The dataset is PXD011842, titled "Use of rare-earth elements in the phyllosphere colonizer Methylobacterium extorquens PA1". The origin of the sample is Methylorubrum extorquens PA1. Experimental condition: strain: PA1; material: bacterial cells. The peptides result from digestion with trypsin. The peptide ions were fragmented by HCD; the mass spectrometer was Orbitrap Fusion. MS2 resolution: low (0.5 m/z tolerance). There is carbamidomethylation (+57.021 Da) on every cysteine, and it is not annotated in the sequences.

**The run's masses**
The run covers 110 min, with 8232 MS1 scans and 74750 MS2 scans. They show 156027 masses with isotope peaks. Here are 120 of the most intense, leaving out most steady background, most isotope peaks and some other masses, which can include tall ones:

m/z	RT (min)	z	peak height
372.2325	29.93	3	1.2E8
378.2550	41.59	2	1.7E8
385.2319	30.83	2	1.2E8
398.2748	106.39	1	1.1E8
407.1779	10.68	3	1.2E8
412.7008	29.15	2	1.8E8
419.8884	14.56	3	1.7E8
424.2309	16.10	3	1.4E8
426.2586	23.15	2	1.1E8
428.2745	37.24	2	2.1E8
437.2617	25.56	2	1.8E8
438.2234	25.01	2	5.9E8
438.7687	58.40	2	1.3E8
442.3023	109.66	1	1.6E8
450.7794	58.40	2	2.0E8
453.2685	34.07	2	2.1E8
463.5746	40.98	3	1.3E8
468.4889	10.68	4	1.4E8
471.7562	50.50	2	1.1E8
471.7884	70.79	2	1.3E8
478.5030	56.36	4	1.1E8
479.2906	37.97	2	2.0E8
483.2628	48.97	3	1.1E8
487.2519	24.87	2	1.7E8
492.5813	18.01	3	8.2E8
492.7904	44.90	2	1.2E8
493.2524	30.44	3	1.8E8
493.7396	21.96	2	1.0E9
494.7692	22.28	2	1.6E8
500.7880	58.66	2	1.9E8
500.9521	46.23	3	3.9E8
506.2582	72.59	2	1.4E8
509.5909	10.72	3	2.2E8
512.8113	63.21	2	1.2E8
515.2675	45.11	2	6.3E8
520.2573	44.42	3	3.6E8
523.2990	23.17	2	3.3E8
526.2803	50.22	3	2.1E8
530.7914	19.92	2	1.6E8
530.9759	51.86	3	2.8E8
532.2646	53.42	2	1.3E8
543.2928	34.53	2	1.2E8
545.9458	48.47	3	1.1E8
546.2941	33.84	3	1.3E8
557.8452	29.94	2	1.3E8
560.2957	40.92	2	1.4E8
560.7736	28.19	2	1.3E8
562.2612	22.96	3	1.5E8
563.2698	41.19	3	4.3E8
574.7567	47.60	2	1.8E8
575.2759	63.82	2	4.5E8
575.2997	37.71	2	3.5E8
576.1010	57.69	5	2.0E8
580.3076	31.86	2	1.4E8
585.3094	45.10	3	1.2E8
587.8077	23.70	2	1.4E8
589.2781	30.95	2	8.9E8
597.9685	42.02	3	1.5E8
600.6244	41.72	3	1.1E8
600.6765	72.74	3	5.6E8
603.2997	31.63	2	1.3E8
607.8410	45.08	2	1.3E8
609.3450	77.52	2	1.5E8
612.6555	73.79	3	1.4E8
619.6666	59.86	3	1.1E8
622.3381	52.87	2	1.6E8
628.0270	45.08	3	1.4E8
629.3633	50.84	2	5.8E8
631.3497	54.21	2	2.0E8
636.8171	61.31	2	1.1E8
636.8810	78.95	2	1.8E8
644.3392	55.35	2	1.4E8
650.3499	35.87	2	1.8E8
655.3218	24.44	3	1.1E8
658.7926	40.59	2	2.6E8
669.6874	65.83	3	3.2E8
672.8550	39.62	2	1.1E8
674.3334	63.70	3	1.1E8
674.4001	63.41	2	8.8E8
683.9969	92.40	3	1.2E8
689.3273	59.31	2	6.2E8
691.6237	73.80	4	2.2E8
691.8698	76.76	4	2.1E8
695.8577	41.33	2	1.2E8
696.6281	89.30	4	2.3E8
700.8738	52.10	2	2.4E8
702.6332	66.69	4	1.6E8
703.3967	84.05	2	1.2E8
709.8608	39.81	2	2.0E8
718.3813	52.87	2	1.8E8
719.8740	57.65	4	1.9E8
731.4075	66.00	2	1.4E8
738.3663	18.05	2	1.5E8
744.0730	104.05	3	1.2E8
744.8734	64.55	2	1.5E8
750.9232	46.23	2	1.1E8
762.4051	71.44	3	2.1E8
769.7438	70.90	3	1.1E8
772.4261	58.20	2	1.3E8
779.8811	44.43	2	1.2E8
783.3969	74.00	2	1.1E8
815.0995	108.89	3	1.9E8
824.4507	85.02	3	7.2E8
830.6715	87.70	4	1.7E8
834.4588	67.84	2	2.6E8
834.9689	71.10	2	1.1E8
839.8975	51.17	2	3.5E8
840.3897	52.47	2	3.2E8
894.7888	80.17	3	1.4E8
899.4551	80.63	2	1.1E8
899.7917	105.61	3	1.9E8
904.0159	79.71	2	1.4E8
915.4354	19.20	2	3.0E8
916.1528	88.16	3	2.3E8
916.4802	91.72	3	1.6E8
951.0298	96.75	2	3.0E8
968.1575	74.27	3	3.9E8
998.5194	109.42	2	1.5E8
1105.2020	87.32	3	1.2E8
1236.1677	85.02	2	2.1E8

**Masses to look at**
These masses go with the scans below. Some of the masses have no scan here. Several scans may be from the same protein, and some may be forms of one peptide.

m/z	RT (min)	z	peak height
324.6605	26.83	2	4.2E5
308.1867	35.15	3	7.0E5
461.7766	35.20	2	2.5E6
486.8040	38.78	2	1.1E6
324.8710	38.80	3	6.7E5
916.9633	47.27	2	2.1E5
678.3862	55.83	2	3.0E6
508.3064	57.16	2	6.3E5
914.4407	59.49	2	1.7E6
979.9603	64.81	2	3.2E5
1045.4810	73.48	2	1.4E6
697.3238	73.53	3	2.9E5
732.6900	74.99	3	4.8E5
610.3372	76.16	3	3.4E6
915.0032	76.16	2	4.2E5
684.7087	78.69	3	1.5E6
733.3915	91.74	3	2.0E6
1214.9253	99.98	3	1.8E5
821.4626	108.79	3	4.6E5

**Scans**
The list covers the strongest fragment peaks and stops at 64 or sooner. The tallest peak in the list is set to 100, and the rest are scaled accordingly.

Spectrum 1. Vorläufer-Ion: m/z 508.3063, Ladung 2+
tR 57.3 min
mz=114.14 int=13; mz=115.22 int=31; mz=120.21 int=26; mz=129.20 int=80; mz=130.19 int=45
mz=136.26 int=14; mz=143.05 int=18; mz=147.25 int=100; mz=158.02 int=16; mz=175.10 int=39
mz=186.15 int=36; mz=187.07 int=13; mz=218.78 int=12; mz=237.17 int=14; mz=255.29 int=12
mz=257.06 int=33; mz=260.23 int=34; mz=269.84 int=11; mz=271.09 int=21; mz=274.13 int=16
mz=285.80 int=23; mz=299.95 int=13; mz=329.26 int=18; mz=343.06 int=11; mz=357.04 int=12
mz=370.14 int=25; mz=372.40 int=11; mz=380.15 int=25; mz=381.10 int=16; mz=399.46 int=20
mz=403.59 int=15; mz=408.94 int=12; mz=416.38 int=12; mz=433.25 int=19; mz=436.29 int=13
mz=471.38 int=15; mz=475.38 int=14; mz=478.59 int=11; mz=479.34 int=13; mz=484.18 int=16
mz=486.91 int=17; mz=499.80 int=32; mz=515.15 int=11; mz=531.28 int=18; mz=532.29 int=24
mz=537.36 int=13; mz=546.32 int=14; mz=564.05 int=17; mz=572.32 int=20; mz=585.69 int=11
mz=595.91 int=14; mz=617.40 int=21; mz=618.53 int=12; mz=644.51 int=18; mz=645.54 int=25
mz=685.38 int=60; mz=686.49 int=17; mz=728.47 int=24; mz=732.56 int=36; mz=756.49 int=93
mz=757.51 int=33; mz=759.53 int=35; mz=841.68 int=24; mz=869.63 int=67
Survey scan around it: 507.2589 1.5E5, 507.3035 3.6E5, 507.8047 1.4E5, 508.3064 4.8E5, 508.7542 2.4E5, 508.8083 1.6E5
Fragment matches:
147.25  y1+
260.23  y2+
759.53  y7+
257.06  b2+
572.32  b5+
685.38  b6+
756.49  b7+
869.63  b8+
129.20  y1-H2O+
728.47  a7+
499.80  parent-H2O++
120.21  Imm-F
686.49  b6+ M+1
757.51  b7+ M+1
Assignment: (+43.01)-GRPFALALK (prob. 60%); alternatively other (prob. 40%)
From: Nonribosomal peptide synthetase MxaA (BK022_27465, A0A1S1NPF9, Methylorubrum extorquens), if the peptide is right

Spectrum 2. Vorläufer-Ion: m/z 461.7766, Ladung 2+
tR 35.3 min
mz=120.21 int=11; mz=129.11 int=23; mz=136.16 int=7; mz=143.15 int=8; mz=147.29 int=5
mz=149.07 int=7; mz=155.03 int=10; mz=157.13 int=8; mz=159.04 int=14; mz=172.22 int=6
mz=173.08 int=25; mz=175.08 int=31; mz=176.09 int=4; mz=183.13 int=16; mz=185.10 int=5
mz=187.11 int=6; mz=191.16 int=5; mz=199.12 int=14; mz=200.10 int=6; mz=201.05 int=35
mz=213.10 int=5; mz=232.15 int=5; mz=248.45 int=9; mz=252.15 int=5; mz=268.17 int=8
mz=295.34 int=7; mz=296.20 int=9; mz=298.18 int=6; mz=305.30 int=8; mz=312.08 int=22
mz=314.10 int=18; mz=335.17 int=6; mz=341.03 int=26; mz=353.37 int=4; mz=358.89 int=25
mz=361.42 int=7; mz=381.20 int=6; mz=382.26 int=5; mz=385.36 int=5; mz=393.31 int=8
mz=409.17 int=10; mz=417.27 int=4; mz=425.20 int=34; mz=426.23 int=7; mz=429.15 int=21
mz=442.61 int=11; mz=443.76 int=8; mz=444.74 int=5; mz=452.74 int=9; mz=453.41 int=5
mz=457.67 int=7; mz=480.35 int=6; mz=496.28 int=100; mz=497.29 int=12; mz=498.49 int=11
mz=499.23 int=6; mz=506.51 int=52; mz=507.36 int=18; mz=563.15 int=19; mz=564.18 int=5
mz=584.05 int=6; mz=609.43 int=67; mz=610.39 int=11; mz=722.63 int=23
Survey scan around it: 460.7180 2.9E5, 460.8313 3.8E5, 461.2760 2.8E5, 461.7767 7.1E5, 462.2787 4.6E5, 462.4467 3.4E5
Fragment matches:
175.08  y1+
312.08  y2+
425.20  y3+
496.28  y4+
609.43  y5+
201.05  b2+
314.10  b3+
157.13  y1-H2O+
183.13  b2-H2O+
296.20  b3-H2O+
409.17  b4-H2O+
173.08  a2+
452.74  parent-H2O++
426.23  y3+ M+1
497.29  y4+ M+1
610.39  y5+ M+1
Assignment: EALLALHR (prob. 99%)
From: Nonribosomal peptide synthetase MxaA (BK022_27465, A0A1S1NPF9, Methylorubrum extorquens)

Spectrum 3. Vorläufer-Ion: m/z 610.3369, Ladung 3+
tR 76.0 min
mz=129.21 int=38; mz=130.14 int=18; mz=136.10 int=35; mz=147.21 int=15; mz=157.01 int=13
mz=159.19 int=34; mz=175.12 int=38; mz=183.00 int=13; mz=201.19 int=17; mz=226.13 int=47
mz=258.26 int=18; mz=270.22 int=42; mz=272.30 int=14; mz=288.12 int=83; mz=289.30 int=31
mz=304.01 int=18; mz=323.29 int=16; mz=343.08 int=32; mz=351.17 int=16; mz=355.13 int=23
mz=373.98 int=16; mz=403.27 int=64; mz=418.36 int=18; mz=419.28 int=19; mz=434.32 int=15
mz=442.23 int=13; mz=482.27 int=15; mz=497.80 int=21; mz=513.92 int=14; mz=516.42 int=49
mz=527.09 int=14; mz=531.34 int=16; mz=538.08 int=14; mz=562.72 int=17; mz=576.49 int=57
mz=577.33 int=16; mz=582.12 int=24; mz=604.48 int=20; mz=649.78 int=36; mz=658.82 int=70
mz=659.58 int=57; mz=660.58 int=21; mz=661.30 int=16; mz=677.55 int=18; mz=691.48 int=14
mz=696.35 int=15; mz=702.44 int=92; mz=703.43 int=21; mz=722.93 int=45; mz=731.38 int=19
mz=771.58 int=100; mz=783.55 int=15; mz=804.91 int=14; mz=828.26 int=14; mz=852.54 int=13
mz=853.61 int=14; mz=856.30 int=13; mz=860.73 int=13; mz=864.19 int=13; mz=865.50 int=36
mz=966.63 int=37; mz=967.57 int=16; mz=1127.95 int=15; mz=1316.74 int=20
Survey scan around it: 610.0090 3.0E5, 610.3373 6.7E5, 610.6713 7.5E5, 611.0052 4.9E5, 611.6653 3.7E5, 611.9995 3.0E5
Fragment matches:
403.27  y3+
516.42  y4+
702.44  y5+
865.50  y6+
966.63  y7+
582.12  y9++
1316.74  y11+
658.82  y11++
722.93  y12++
373.98  b8-H2O++
147.21  a2+
157.01  b2-H2O+ or y1-H2O+
175.12  y1+ or b2+
270.22  y2-H2O+ or b3-H2O+
288.12  b3+ or y2+
771.58  y13++ or b14++
828.26  y14++ or b15++
604.48  parent-H2O+++
136.10  Imm-Y
159.19  Imm-W
703.43  y5+ M+1
967.57  y7+ M+1
Assignment: SSLPKPGPVTYWLDLR (prob. 99%)
From: Nonribosomal peptide synthetase MxaA (BK022_27465, A0A1S1NPF9, Methylorubrum extorquens)

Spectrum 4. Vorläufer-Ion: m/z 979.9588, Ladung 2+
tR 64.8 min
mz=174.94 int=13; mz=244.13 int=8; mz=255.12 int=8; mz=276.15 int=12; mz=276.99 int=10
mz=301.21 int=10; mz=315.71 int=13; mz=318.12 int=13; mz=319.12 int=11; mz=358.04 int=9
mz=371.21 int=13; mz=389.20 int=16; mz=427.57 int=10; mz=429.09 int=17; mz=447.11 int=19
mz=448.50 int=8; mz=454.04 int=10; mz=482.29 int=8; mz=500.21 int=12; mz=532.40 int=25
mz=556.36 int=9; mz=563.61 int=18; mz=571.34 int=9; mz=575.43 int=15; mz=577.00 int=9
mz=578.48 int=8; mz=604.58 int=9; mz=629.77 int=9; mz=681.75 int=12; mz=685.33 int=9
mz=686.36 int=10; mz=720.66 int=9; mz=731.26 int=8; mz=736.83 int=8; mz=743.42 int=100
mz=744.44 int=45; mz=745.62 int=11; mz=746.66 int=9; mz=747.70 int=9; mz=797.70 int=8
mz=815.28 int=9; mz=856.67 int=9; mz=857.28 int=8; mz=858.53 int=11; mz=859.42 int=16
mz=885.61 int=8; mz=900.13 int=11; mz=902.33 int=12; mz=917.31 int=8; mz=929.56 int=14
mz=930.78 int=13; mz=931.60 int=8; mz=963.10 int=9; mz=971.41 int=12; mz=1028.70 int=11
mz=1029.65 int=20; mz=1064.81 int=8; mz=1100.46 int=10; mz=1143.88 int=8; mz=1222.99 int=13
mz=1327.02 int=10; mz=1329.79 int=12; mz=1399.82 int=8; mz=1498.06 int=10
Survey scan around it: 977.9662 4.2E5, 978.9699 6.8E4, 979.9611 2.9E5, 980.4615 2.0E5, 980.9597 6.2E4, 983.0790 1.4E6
Fragment matches:
276.15  y2+
389.20  y3+
575.43  y5+
743.42  y7+
858.53  y8+
929.56  y9+
1028.70  y10+
1399.82  y14+
318.12  b3+
447.11  b4+
371.21  y3-H2O+
500.21  y4-H2O+
429.09  b4-H2O+
532.40  a5+
174.94  y1+ or a2+
744.44  y7+ M+1
Assignment: MADEIANDAVADPAGELTR (prob. 99%)
From: DUF465 domain-containing protein (TK0001_3974, A0A2N9ATD1, Methylorubrum extorquens)

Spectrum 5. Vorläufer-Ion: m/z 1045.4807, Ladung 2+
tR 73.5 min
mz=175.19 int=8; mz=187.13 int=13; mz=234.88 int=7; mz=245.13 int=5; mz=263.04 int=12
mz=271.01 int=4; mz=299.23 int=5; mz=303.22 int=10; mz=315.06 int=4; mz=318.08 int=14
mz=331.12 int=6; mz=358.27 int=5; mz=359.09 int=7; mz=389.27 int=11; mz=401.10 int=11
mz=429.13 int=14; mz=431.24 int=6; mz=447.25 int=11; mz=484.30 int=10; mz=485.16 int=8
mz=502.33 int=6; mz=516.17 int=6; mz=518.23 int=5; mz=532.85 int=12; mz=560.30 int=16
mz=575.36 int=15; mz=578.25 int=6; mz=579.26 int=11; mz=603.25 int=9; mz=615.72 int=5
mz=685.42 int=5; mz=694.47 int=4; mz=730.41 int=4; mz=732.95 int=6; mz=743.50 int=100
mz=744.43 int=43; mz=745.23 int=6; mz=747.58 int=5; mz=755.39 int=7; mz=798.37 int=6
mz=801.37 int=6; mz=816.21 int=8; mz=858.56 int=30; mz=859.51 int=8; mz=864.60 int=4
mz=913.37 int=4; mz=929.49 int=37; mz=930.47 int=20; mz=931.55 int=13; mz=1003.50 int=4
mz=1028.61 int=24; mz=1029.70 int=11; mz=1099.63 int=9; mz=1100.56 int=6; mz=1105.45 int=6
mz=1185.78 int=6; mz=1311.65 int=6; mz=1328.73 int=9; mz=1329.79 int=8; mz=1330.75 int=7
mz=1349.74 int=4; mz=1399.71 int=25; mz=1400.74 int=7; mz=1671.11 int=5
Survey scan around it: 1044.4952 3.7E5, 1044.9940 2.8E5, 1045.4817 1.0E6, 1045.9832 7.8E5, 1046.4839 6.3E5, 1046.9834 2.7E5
Relative to scan 4, this peptide measures about 131.04 Da heavier. Recurring here: that scan's y3+, y5+, y7+, y8+, y9+, y10+ and y14+. Shifted by that mass: scan 4's b4+ to 578.25 (b5+ here).
Fragment matches:
175.19  y1+
389.27  y3+
518.23  y4+
575.36  y5+
743.50  y7+
858.56  y8+
929.49  y9+
1028.61  y10+
1099.63  y11+
1328.73  y13+
1399.71  y14+
263.04  b2+
578.25  b5+
1311.65  y13-NH3+
245.13  b2-H2O+
431.24  b4-H2O+
560.30  b5-H2O+
744.43  y7+ M+1
859.51  y8+ M+1
930.47  y9+ M+1
1029.70  y10+ M+1
1100.56  y11+ M+1
1329.79  y13+ M+1
1400.74  y14+ M+1
Assignment: MMADEIANDAVADPAGELTR (prob. 99%)
From: DUF465 domain-containing protein (TK0001_3974, A0A2N9ATD1, Methylorubrum extorquens)

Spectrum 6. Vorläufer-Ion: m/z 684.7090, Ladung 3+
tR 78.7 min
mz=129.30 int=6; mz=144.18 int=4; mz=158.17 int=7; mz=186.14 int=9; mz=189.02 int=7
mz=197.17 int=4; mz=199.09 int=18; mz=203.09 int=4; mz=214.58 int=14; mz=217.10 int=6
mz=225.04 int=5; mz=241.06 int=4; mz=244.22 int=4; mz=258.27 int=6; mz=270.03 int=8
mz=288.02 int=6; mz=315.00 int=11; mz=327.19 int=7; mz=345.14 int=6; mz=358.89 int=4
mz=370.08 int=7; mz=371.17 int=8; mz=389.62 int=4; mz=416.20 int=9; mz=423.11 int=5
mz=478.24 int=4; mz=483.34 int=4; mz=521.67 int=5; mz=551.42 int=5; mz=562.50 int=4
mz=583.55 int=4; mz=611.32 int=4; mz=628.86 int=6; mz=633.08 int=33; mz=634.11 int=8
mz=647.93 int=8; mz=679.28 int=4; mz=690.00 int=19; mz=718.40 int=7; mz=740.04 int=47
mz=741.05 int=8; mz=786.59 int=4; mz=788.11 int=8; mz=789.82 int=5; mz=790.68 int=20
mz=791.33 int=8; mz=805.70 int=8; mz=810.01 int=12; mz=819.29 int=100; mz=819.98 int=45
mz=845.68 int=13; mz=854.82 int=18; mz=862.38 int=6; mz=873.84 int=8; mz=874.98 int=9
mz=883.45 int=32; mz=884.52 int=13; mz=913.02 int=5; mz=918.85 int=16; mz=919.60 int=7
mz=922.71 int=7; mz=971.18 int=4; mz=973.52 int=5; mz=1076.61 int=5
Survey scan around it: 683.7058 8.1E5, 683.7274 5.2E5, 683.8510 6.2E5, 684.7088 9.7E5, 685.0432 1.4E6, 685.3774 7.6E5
Fragment matches:
315.00  y5++
633.08  y11++
740.04  y13++
790.68  y14++
819.29  y15++
854.82  y16++
883.45  y17++
918.85  y18++
217.10  b2+
288.02  b3+
345.14  b4+
416.20  b5+
158.17  y1-NH3+
810.01  y15-H2O++
845.68  y16-H2O++
199.09  b2-H2O+
270.03  b3-H2O+
327.19  b4-H2O+
189.02  a2+
Assignment: DTAGAGTTLPLPEAEALLRR (prob. 90%)
From: Nonribosomal peptide synthetase MxaA (BK022_27465, A0A1S1NPF9, Methylorubrum extorquens)

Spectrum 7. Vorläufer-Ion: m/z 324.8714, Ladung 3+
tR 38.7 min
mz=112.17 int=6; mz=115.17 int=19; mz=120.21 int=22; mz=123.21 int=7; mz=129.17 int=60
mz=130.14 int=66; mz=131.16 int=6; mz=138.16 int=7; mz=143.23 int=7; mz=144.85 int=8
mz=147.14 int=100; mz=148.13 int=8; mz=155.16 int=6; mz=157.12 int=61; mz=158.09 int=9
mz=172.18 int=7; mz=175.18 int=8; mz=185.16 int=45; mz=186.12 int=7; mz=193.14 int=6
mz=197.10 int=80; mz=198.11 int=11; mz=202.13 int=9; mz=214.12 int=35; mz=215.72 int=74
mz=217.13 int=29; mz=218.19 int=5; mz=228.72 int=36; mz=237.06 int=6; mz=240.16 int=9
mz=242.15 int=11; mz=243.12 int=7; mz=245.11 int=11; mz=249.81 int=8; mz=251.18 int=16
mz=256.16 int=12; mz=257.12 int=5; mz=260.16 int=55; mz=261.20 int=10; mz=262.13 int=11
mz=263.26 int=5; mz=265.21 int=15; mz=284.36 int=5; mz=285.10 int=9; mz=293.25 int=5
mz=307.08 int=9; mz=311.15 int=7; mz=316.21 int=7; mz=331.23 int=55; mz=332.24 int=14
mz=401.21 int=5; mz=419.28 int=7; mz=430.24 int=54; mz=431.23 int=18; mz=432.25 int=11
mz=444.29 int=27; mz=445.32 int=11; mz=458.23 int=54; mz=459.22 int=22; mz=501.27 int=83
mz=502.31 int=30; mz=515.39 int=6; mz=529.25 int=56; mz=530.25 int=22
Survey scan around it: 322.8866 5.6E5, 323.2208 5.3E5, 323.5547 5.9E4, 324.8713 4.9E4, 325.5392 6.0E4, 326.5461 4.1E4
Fragment matches:
147.14  y1+
260.16  y2+
331.23  y3+
444.29  y4+
515.39  y5+
214.12  b2+
311.15  b3+
529.25  b5+
265.21  b5++
242.15  y2-H2O+
197.10  b2-NH3+
256.16  b5-H2O++
458.23  b4+ or y8++
445.32  y4+ M+1
530.25  b5+ M+1
Assignment: GRPFALALK (prob. 99%)
From: Nonribosomal peptide synthetase MxaA (BK022_27465, A0A1S1NPF9, Methylorubrum extorquens)

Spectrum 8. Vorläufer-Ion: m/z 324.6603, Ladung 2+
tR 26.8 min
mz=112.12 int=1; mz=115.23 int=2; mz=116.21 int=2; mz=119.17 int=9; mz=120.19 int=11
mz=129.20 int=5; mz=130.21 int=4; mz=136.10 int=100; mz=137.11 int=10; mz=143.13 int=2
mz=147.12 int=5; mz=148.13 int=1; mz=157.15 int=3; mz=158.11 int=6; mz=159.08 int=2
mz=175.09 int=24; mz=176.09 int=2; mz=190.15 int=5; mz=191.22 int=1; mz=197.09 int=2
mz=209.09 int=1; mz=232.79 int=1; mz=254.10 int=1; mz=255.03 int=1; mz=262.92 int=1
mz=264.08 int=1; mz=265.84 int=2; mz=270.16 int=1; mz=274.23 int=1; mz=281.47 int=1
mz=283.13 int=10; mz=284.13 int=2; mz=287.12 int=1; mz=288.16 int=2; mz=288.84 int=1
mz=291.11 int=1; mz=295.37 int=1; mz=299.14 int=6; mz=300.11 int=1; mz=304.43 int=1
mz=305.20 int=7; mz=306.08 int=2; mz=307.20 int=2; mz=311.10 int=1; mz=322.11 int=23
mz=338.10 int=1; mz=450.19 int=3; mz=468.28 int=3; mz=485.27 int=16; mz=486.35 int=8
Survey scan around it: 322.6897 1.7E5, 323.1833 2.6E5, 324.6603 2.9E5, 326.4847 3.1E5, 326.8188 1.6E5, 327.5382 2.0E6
Fragment matches: none made
Assignment: none found

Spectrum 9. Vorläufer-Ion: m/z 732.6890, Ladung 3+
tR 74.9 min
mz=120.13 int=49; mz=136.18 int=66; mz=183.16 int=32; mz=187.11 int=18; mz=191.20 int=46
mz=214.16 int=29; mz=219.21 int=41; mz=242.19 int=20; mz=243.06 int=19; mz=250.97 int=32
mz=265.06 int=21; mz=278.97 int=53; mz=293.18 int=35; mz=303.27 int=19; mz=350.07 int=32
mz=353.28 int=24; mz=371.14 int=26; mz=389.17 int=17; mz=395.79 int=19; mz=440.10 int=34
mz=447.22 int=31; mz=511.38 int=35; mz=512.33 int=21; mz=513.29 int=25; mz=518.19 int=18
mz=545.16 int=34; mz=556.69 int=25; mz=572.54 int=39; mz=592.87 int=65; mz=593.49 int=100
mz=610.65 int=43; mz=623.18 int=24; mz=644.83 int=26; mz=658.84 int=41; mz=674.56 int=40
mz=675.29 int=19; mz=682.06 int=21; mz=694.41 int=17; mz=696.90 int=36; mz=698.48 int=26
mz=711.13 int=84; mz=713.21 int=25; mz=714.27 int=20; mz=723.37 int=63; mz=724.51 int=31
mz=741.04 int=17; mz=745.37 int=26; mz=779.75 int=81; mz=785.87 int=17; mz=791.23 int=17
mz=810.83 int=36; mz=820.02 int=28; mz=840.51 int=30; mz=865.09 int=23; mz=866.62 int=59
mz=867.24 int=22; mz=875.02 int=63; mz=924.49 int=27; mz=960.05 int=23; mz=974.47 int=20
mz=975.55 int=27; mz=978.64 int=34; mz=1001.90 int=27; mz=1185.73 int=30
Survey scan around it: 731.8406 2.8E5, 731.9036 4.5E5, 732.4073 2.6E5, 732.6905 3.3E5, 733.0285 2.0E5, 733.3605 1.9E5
Fragment matches:
303.27  y3+
440.10  y4+
511.38  y5+
674.56  y6+
745.37  y7+
592.87  y11++
395.79  y11+++
779.75  y14++
219.21  b2+
214.16  y2-H2O+
191.20  a2+
120.13  Imm-F
136.18  Imm-Y
Assignment: AFYEQLEMPLTQAYAHAGR (prob. 99%)
From: Enoyl-CoA hydratase domain-containing protein 3, mitochondrial (BK022_16340, A0A1S1NYN3, Methylorubrum extorquens)

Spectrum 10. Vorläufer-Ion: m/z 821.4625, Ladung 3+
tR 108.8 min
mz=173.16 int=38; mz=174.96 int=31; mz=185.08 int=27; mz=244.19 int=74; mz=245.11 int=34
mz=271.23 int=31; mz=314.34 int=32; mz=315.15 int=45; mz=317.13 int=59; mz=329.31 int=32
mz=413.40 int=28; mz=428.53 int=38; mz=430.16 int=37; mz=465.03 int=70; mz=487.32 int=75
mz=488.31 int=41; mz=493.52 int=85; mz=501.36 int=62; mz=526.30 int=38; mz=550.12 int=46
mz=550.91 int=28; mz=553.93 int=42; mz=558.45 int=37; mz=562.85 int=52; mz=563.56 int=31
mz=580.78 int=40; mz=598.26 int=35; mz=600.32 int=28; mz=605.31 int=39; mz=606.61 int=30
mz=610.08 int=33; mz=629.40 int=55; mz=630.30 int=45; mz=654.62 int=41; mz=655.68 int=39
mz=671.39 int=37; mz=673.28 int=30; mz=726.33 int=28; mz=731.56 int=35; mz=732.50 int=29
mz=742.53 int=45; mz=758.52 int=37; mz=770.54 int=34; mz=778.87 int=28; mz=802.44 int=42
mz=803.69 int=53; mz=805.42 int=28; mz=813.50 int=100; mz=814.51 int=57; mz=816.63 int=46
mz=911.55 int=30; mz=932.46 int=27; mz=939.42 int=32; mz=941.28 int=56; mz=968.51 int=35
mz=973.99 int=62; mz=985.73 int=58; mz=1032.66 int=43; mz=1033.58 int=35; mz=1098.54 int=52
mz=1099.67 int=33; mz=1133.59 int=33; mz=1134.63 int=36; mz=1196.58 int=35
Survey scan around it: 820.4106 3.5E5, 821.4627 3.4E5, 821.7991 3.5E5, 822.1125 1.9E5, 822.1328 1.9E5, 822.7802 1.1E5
Fragment matches:
317.13  y3+
430.16  y4+
487.32  y5+
558.45  y6+
629.40  y7+
742.53  y8+
813.50  y9+
598.26  b13++
726.33  b16++
413.40  y4-NH3+
814.51  y9+ M+1
Assignment: LGLVNDVVEAGGALAAAQALAAGIAAR (prob. 90%)
From: Enoyl-CoA hydratase domain-containing protein 3, mitochondrial (BK022_16340, A0A1S1NYN3, Methylorubrum extorquens)

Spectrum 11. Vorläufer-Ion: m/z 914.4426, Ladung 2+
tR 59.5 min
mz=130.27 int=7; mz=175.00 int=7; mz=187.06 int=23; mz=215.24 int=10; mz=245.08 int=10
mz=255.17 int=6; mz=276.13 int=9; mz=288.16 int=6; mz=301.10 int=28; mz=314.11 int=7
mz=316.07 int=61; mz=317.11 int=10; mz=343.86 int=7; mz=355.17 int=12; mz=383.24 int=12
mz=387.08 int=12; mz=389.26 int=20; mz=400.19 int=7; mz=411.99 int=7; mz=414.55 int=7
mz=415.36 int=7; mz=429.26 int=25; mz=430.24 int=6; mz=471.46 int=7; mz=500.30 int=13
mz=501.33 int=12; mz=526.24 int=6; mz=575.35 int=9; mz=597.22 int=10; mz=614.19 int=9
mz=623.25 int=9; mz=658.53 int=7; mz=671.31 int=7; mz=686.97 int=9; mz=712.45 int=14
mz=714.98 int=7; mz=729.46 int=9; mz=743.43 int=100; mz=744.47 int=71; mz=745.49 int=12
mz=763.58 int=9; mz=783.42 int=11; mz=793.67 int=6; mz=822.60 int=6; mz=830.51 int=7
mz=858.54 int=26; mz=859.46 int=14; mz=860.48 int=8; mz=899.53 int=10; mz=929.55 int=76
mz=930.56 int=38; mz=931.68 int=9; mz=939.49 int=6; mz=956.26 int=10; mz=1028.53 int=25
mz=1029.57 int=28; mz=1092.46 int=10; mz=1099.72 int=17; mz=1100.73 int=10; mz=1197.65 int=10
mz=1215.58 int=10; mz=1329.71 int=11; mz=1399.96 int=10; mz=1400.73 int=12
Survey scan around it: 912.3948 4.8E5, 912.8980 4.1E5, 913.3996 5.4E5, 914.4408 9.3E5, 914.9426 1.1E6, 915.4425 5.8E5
Against scan 4, this peptide measures about 131.03 Da lighter. Shared peaks include that scan's y2+, y3+, y5+, y7+, y8+, y9+, y10+ and y14+. Shifted by that mass: that scan's b3+ to 187.06 (b2+ here), b4+ to 316.07 (b3+ here).
Fragment matches:
175.00  y1+
276.13  y2+
389.26  y3+
575.35  y5+
743.43  y7+
858.54  y8+
929.55  y9+
1028.53  y10+
1099.72  y11+
1399.96  y14+
187.06  b2+
316.07  b3+
429.26  b4+
500.30  b5+
614.19  b6+
729.46  b7+
899.53  b9+
1197.65  y12-NH3+
597.22  b6-NH3+
712.45  b7-NH3+
783.42  b8-NH3+
288.16  a3+
430.24  b4+ M+1
859.46  y8+ M+1
930.56  y9+ M+1
1100.73  y11+ M+1
Assignment: ADEIANDAVADPAGELTR (prob. 99%)
From: DUF465 domain-containing protein (TK0001_3974, A0A2N9ATD1, Methylorubrum extorquens)

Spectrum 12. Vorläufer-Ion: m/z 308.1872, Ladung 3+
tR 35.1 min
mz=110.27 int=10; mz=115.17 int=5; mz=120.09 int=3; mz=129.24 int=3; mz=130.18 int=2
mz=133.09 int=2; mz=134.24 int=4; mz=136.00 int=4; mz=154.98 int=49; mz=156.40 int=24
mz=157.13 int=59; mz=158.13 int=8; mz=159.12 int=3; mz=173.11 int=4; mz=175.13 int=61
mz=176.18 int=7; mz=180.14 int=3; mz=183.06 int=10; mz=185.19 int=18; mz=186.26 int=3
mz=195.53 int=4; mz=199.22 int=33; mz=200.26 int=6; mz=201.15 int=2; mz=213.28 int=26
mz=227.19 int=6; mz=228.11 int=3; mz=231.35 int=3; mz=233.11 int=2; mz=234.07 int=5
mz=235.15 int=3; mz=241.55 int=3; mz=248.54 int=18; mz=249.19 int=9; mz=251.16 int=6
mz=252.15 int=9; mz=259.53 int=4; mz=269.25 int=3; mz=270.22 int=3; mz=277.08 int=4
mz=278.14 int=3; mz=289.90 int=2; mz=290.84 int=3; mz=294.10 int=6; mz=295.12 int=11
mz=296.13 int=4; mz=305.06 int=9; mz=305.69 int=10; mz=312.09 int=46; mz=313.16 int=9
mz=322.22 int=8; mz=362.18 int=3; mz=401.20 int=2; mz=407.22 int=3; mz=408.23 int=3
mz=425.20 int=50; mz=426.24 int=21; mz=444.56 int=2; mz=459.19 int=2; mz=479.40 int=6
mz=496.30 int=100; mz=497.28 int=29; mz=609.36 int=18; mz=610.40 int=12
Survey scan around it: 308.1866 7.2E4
Same neutral mass as scan 2, in a different charge state and at about the same time. The peaks in common include that scan's y1+, y2+, y3+, y4+ and y5+.
Fragment matches:
175.13  y1+
312.09  y2+
425.20  y3+
213.28  y3++
496.30  y4+
248.54  y4++
609.36  y5+
305.69  y5++
157.13  y1-H2O+
295.12  y2-NH3+
407.22  y3-H2O+
183.06  b2-H2O+
173.11  a2+
497.28  y4+ M+1
Assignment: EALLALHR (prob. 99%)
From: Nonribosomal peptide synthetase MxaA (BK022_27465, A0A1S1NPF9, Methylorubrum extorquens)

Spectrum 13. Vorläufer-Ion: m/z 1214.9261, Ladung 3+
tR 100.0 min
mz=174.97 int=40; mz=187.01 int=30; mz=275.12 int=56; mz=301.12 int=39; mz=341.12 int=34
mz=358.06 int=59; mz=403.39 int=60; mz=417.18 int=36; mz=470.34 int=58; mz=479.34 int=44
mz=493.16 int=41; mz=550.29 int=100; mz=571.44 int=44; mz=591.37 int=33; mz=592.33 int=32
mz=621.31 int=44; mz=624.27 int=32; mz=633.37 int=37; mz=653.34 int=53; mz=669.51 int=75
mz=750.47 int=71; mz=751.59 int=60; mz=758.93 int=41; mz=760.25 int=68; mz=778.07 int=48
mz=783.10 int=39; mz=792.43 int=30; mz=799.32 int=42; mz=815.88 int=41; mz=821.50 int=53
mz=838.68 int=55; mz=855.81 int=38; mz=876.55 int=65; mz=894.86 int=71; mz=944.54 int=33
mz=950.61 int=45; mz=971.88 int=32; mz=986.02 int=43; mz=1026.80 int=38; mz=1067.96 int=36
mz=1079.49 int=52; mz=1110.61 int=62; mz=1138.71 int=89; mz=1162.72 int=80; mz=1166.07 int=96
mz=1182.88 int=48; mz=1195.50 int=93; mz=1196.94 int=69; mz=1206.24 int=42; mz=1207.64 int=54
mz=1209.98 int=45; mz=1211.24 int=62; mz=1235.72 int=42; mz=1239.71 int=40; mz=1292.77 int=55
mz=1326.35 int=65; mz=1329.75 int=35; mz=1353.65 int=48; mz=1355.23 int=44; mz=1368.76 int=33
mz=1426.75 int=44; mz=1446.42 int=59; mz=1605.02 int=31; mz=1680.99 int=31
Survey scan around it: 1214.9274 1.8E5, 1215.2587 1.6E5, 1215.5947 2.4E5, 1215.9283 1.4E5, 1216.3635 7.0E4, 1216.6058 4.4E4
Fragment matches:
403.39  y3+
550.29  y4+
750.47  y6+
821.50  y7+
950.61  y8+
1110.61  y9+
1353.65  y12+
971.88  y18++
1195.50  y22++
1329.75  y25++
470.34  b4+
571.44  b5+
838.68  b8+
758.93  b14++
894.86  b17++
Assignment: RLAETPGLFDGPVYLASGCTLADGACEASLFEVR (prob. 99%)
From: NUDIX hydrolase (Mchl_2899, B7KQH4, Methylorubrum extorquens)

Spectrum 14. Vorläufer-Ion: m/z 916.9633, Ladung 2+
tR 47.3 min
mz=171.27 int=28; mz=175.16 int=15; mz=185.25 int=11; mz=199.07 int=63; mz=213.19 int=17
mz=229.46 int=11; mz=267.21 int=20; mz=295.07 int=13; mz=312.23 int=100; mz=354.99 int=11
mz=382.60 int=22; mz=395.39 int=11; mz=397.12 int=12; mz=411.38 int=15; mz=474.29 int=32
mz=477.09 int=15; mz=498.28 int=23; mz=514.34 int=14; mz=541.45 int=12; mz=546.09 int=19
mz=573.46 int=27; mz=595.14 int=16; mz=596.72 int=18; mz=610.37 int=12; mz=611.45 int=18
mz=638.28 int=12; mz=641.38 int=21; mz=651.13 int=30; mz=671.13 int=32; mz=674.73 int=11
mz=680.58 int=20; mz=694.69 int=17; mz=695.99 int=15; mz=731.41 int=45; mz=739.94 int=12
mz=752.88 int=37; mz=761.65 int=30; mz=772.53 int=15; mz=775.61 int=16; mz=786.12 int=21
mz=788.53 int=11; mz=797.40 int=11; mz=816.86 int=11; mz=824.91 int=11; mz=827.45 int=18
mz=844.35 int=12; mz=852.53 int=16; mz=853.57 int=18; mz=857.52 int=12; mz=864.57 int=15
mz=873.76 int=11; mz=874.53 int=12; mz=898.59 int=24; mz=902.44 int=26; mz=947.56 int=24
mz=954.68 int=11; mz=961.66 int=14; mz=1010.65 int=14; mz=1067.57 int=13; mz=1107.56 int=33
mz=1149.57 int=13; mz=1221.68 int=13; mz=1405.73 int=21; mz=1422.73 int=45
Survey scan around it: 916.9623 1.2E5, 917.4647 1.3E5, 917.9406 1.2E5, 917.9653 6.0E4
Fragment matches:
175.16  y1+
474.29  y4+
573.46  y5+
731.41  y7+
947.56  y9+
1107.56  y10+
1221.68  y11+
611.45  y11++
1422.73  y13+
761.65  y14++
199.07  b2+
312.23  b3+
411.38  b4+
498.28  b5+
171.27  a2+
Assignment: VVIVSNNCTDGTVEAVR (prob. 99%)
From: Putative glycosyl transferase (TK0001_4892, A0A2N9AVX9, Methylorubrum extorquens)

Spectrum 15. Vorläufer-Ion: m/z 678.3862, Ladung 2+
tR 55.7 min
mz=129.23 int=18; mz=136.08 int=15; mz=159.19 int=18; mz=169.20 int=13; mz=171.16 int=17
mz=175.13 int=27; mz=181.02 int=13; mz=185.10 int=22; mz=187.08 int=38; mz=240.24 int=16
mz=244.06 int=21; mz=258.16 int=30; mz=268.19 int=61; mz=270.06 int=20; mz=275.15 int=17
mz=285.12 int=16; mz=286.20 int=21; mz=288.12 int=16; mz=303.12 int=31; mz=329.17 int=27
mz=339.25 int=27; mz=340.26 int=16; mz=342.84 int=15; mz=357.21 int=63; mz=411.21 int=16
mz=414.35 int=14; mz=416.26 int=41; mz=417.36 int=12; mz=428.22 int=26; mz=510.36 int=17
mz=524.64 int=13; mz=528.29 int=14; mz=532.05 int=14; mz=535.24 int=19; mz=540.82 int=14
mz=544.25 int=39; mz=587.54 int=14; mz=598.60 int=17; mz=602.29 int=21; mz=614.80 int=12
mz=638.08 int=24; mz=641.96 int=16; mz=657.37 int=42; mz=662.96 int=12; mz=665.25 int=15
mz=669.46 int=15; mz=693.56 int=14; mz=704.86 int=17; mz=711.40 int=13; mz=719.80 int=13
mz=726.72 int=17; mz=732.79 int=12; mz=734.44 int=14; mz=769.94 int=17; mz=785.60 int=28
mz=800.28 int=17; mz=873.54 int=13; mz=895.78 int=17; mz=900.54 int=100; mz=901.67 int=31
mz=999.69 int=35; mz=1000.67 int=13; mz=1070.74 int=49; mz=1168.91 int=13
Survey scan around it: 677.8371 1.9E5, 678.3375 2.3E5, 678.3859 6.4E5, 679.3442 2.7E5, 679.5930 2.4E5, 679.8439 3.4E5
Fragment matches:
175.13  y1+
303.12  y2+
416.26  y3+
544.25  y4+
657.37  y5+
785.60  y6+
900.54  y7+
999.69  y8+
1070.74  y9+
187.08  b2+
286.20  b3+
357.21  b4+
285.12  y2-H2O+
268.19  b3-H2O+
339.25  b4-H2O+
159.19  a2+
258.16  a3+
329.17  a4+
428.22  a5+
669.46  parent-H2O++
417.36  y3+ M+1
901.67  y7+ M+1
1000.67  y8+ M+1
Assignment: VSVAVDQLQLQR (prob. 99%)
From: DUF465 domain-containing protein (TK0001_3974, A0A2N9ATD1, Methylorubrum extorquens)

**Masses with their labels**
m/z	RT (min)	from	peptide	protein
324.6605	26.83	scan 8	unknown	-
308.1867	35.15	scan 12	EALLALHR	Nonribosomal peptide synthetase MxaA (A0A1S1NPF9)
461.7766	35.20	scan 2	EALLALHR	Nonribosomal peptide synthetase MxaA (A0A1S1NPF9)
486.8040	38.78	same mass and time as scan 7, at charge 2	GRPFALALK	Nonribosomal peptide synthetase MxaA (A0A1S1NPF9)
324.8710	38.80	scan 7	GRPFALALK	Nonribosomal peptide synthetase MxaA (A0A1S1NPF9)
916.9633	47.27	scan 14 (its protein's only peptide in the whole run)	VVIVSNNCTDGTVEAVR	Putative glycosyl transferase (A0A2N9AVX9) (rests on one peptide)
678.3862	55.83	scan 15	VSVAVDQLQLQR	DUF465 domain-containing protein (A0A2N9ATD1)
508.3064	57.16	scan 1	(+43.01)-GRPFALALK (uncertain)	Nonribosomal peptide synthetase MxaA (A0A1S1NPF9), if the peptide is right
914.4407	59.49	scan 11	ADEIANDAVADPAGELTR	DUF465 domain-containing protein (A0A2N9ATD1)
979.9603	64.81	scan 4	MADEIANDAVADPAGELTR	DUF465 domain-containing protein (A0A2N9ATD1)
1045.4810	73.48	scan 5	MMADEIANDAVADPAGELTR	DUF465 domain-containing protein (A0A2N9ATD1)
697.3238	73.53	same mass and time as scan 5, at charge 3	MMADEIANDAVADPAGELTR	DUF465 domain-containing protein (A0A2N9ATD1)
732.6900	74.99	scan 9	AFYEQLEMPLTQAYAHAGR	Enoyl-CoA hydratase domain-containing protein 3, mitochondrial (A0A1S1NYN3)
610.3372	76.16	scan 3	SSLPKPGPVTYWLDLR	Nonribosomal peptide synthetase MxaA (A0A1S1NPF9)
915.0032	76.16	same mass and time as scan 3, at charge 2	SSLPKPGPVTYWLDLR	Nonribosomal peptide synthetase MxaA (A0A1S1NPF9)
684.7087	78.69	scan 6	DTAGAGTTLPLPEAEALLRR	Nonribosomal peptide synthetase MxaA (A0A1S1NPF9)
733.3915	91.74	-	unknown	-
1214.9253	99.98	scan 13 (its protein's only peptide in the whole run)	RLAETPGLFDGPVYLASGCTLADGACEASLFEVR	NUDIX hydrolase (B7KQH4) (rests on one peptide)
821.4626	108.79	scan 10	LGLVNDVVEAGGALAAAQALAAGIAAR	Enoyl-CoA hydratase domain-containing protein 3, mitochondrial (A0A1S1NYN3)

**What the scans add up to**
- Scans 2, 3, 6, 7 and 12: 4 peptides of Nonribosomal peptide synthetase MxaA (BK022_27465, A0A1S1NPF9, Methylorubrum extorquens). These scans cover residues 57-72, 201-209, 226-233 and 280-299 of its 305 residues. Scan 1 may belong here too.
- Scans 4, 5, 11 and 15: 4 peptides of DUF465 domain-containing protein (TK0001_3974, A0A2N9ATD1, Methylorubrum extorquens). These scans cover residues 5-24 and 41-52 of its 77 residues.
- Scans 9 and 10: 2 peptides of Enoyl-CoA hydratase domain-containing protein 3, mitochondrial (BK022_16340, A0A1S1NYN3, Methylorubrum extorquens). These scans cover residues 184-210 and 221-239 of its 275 residues.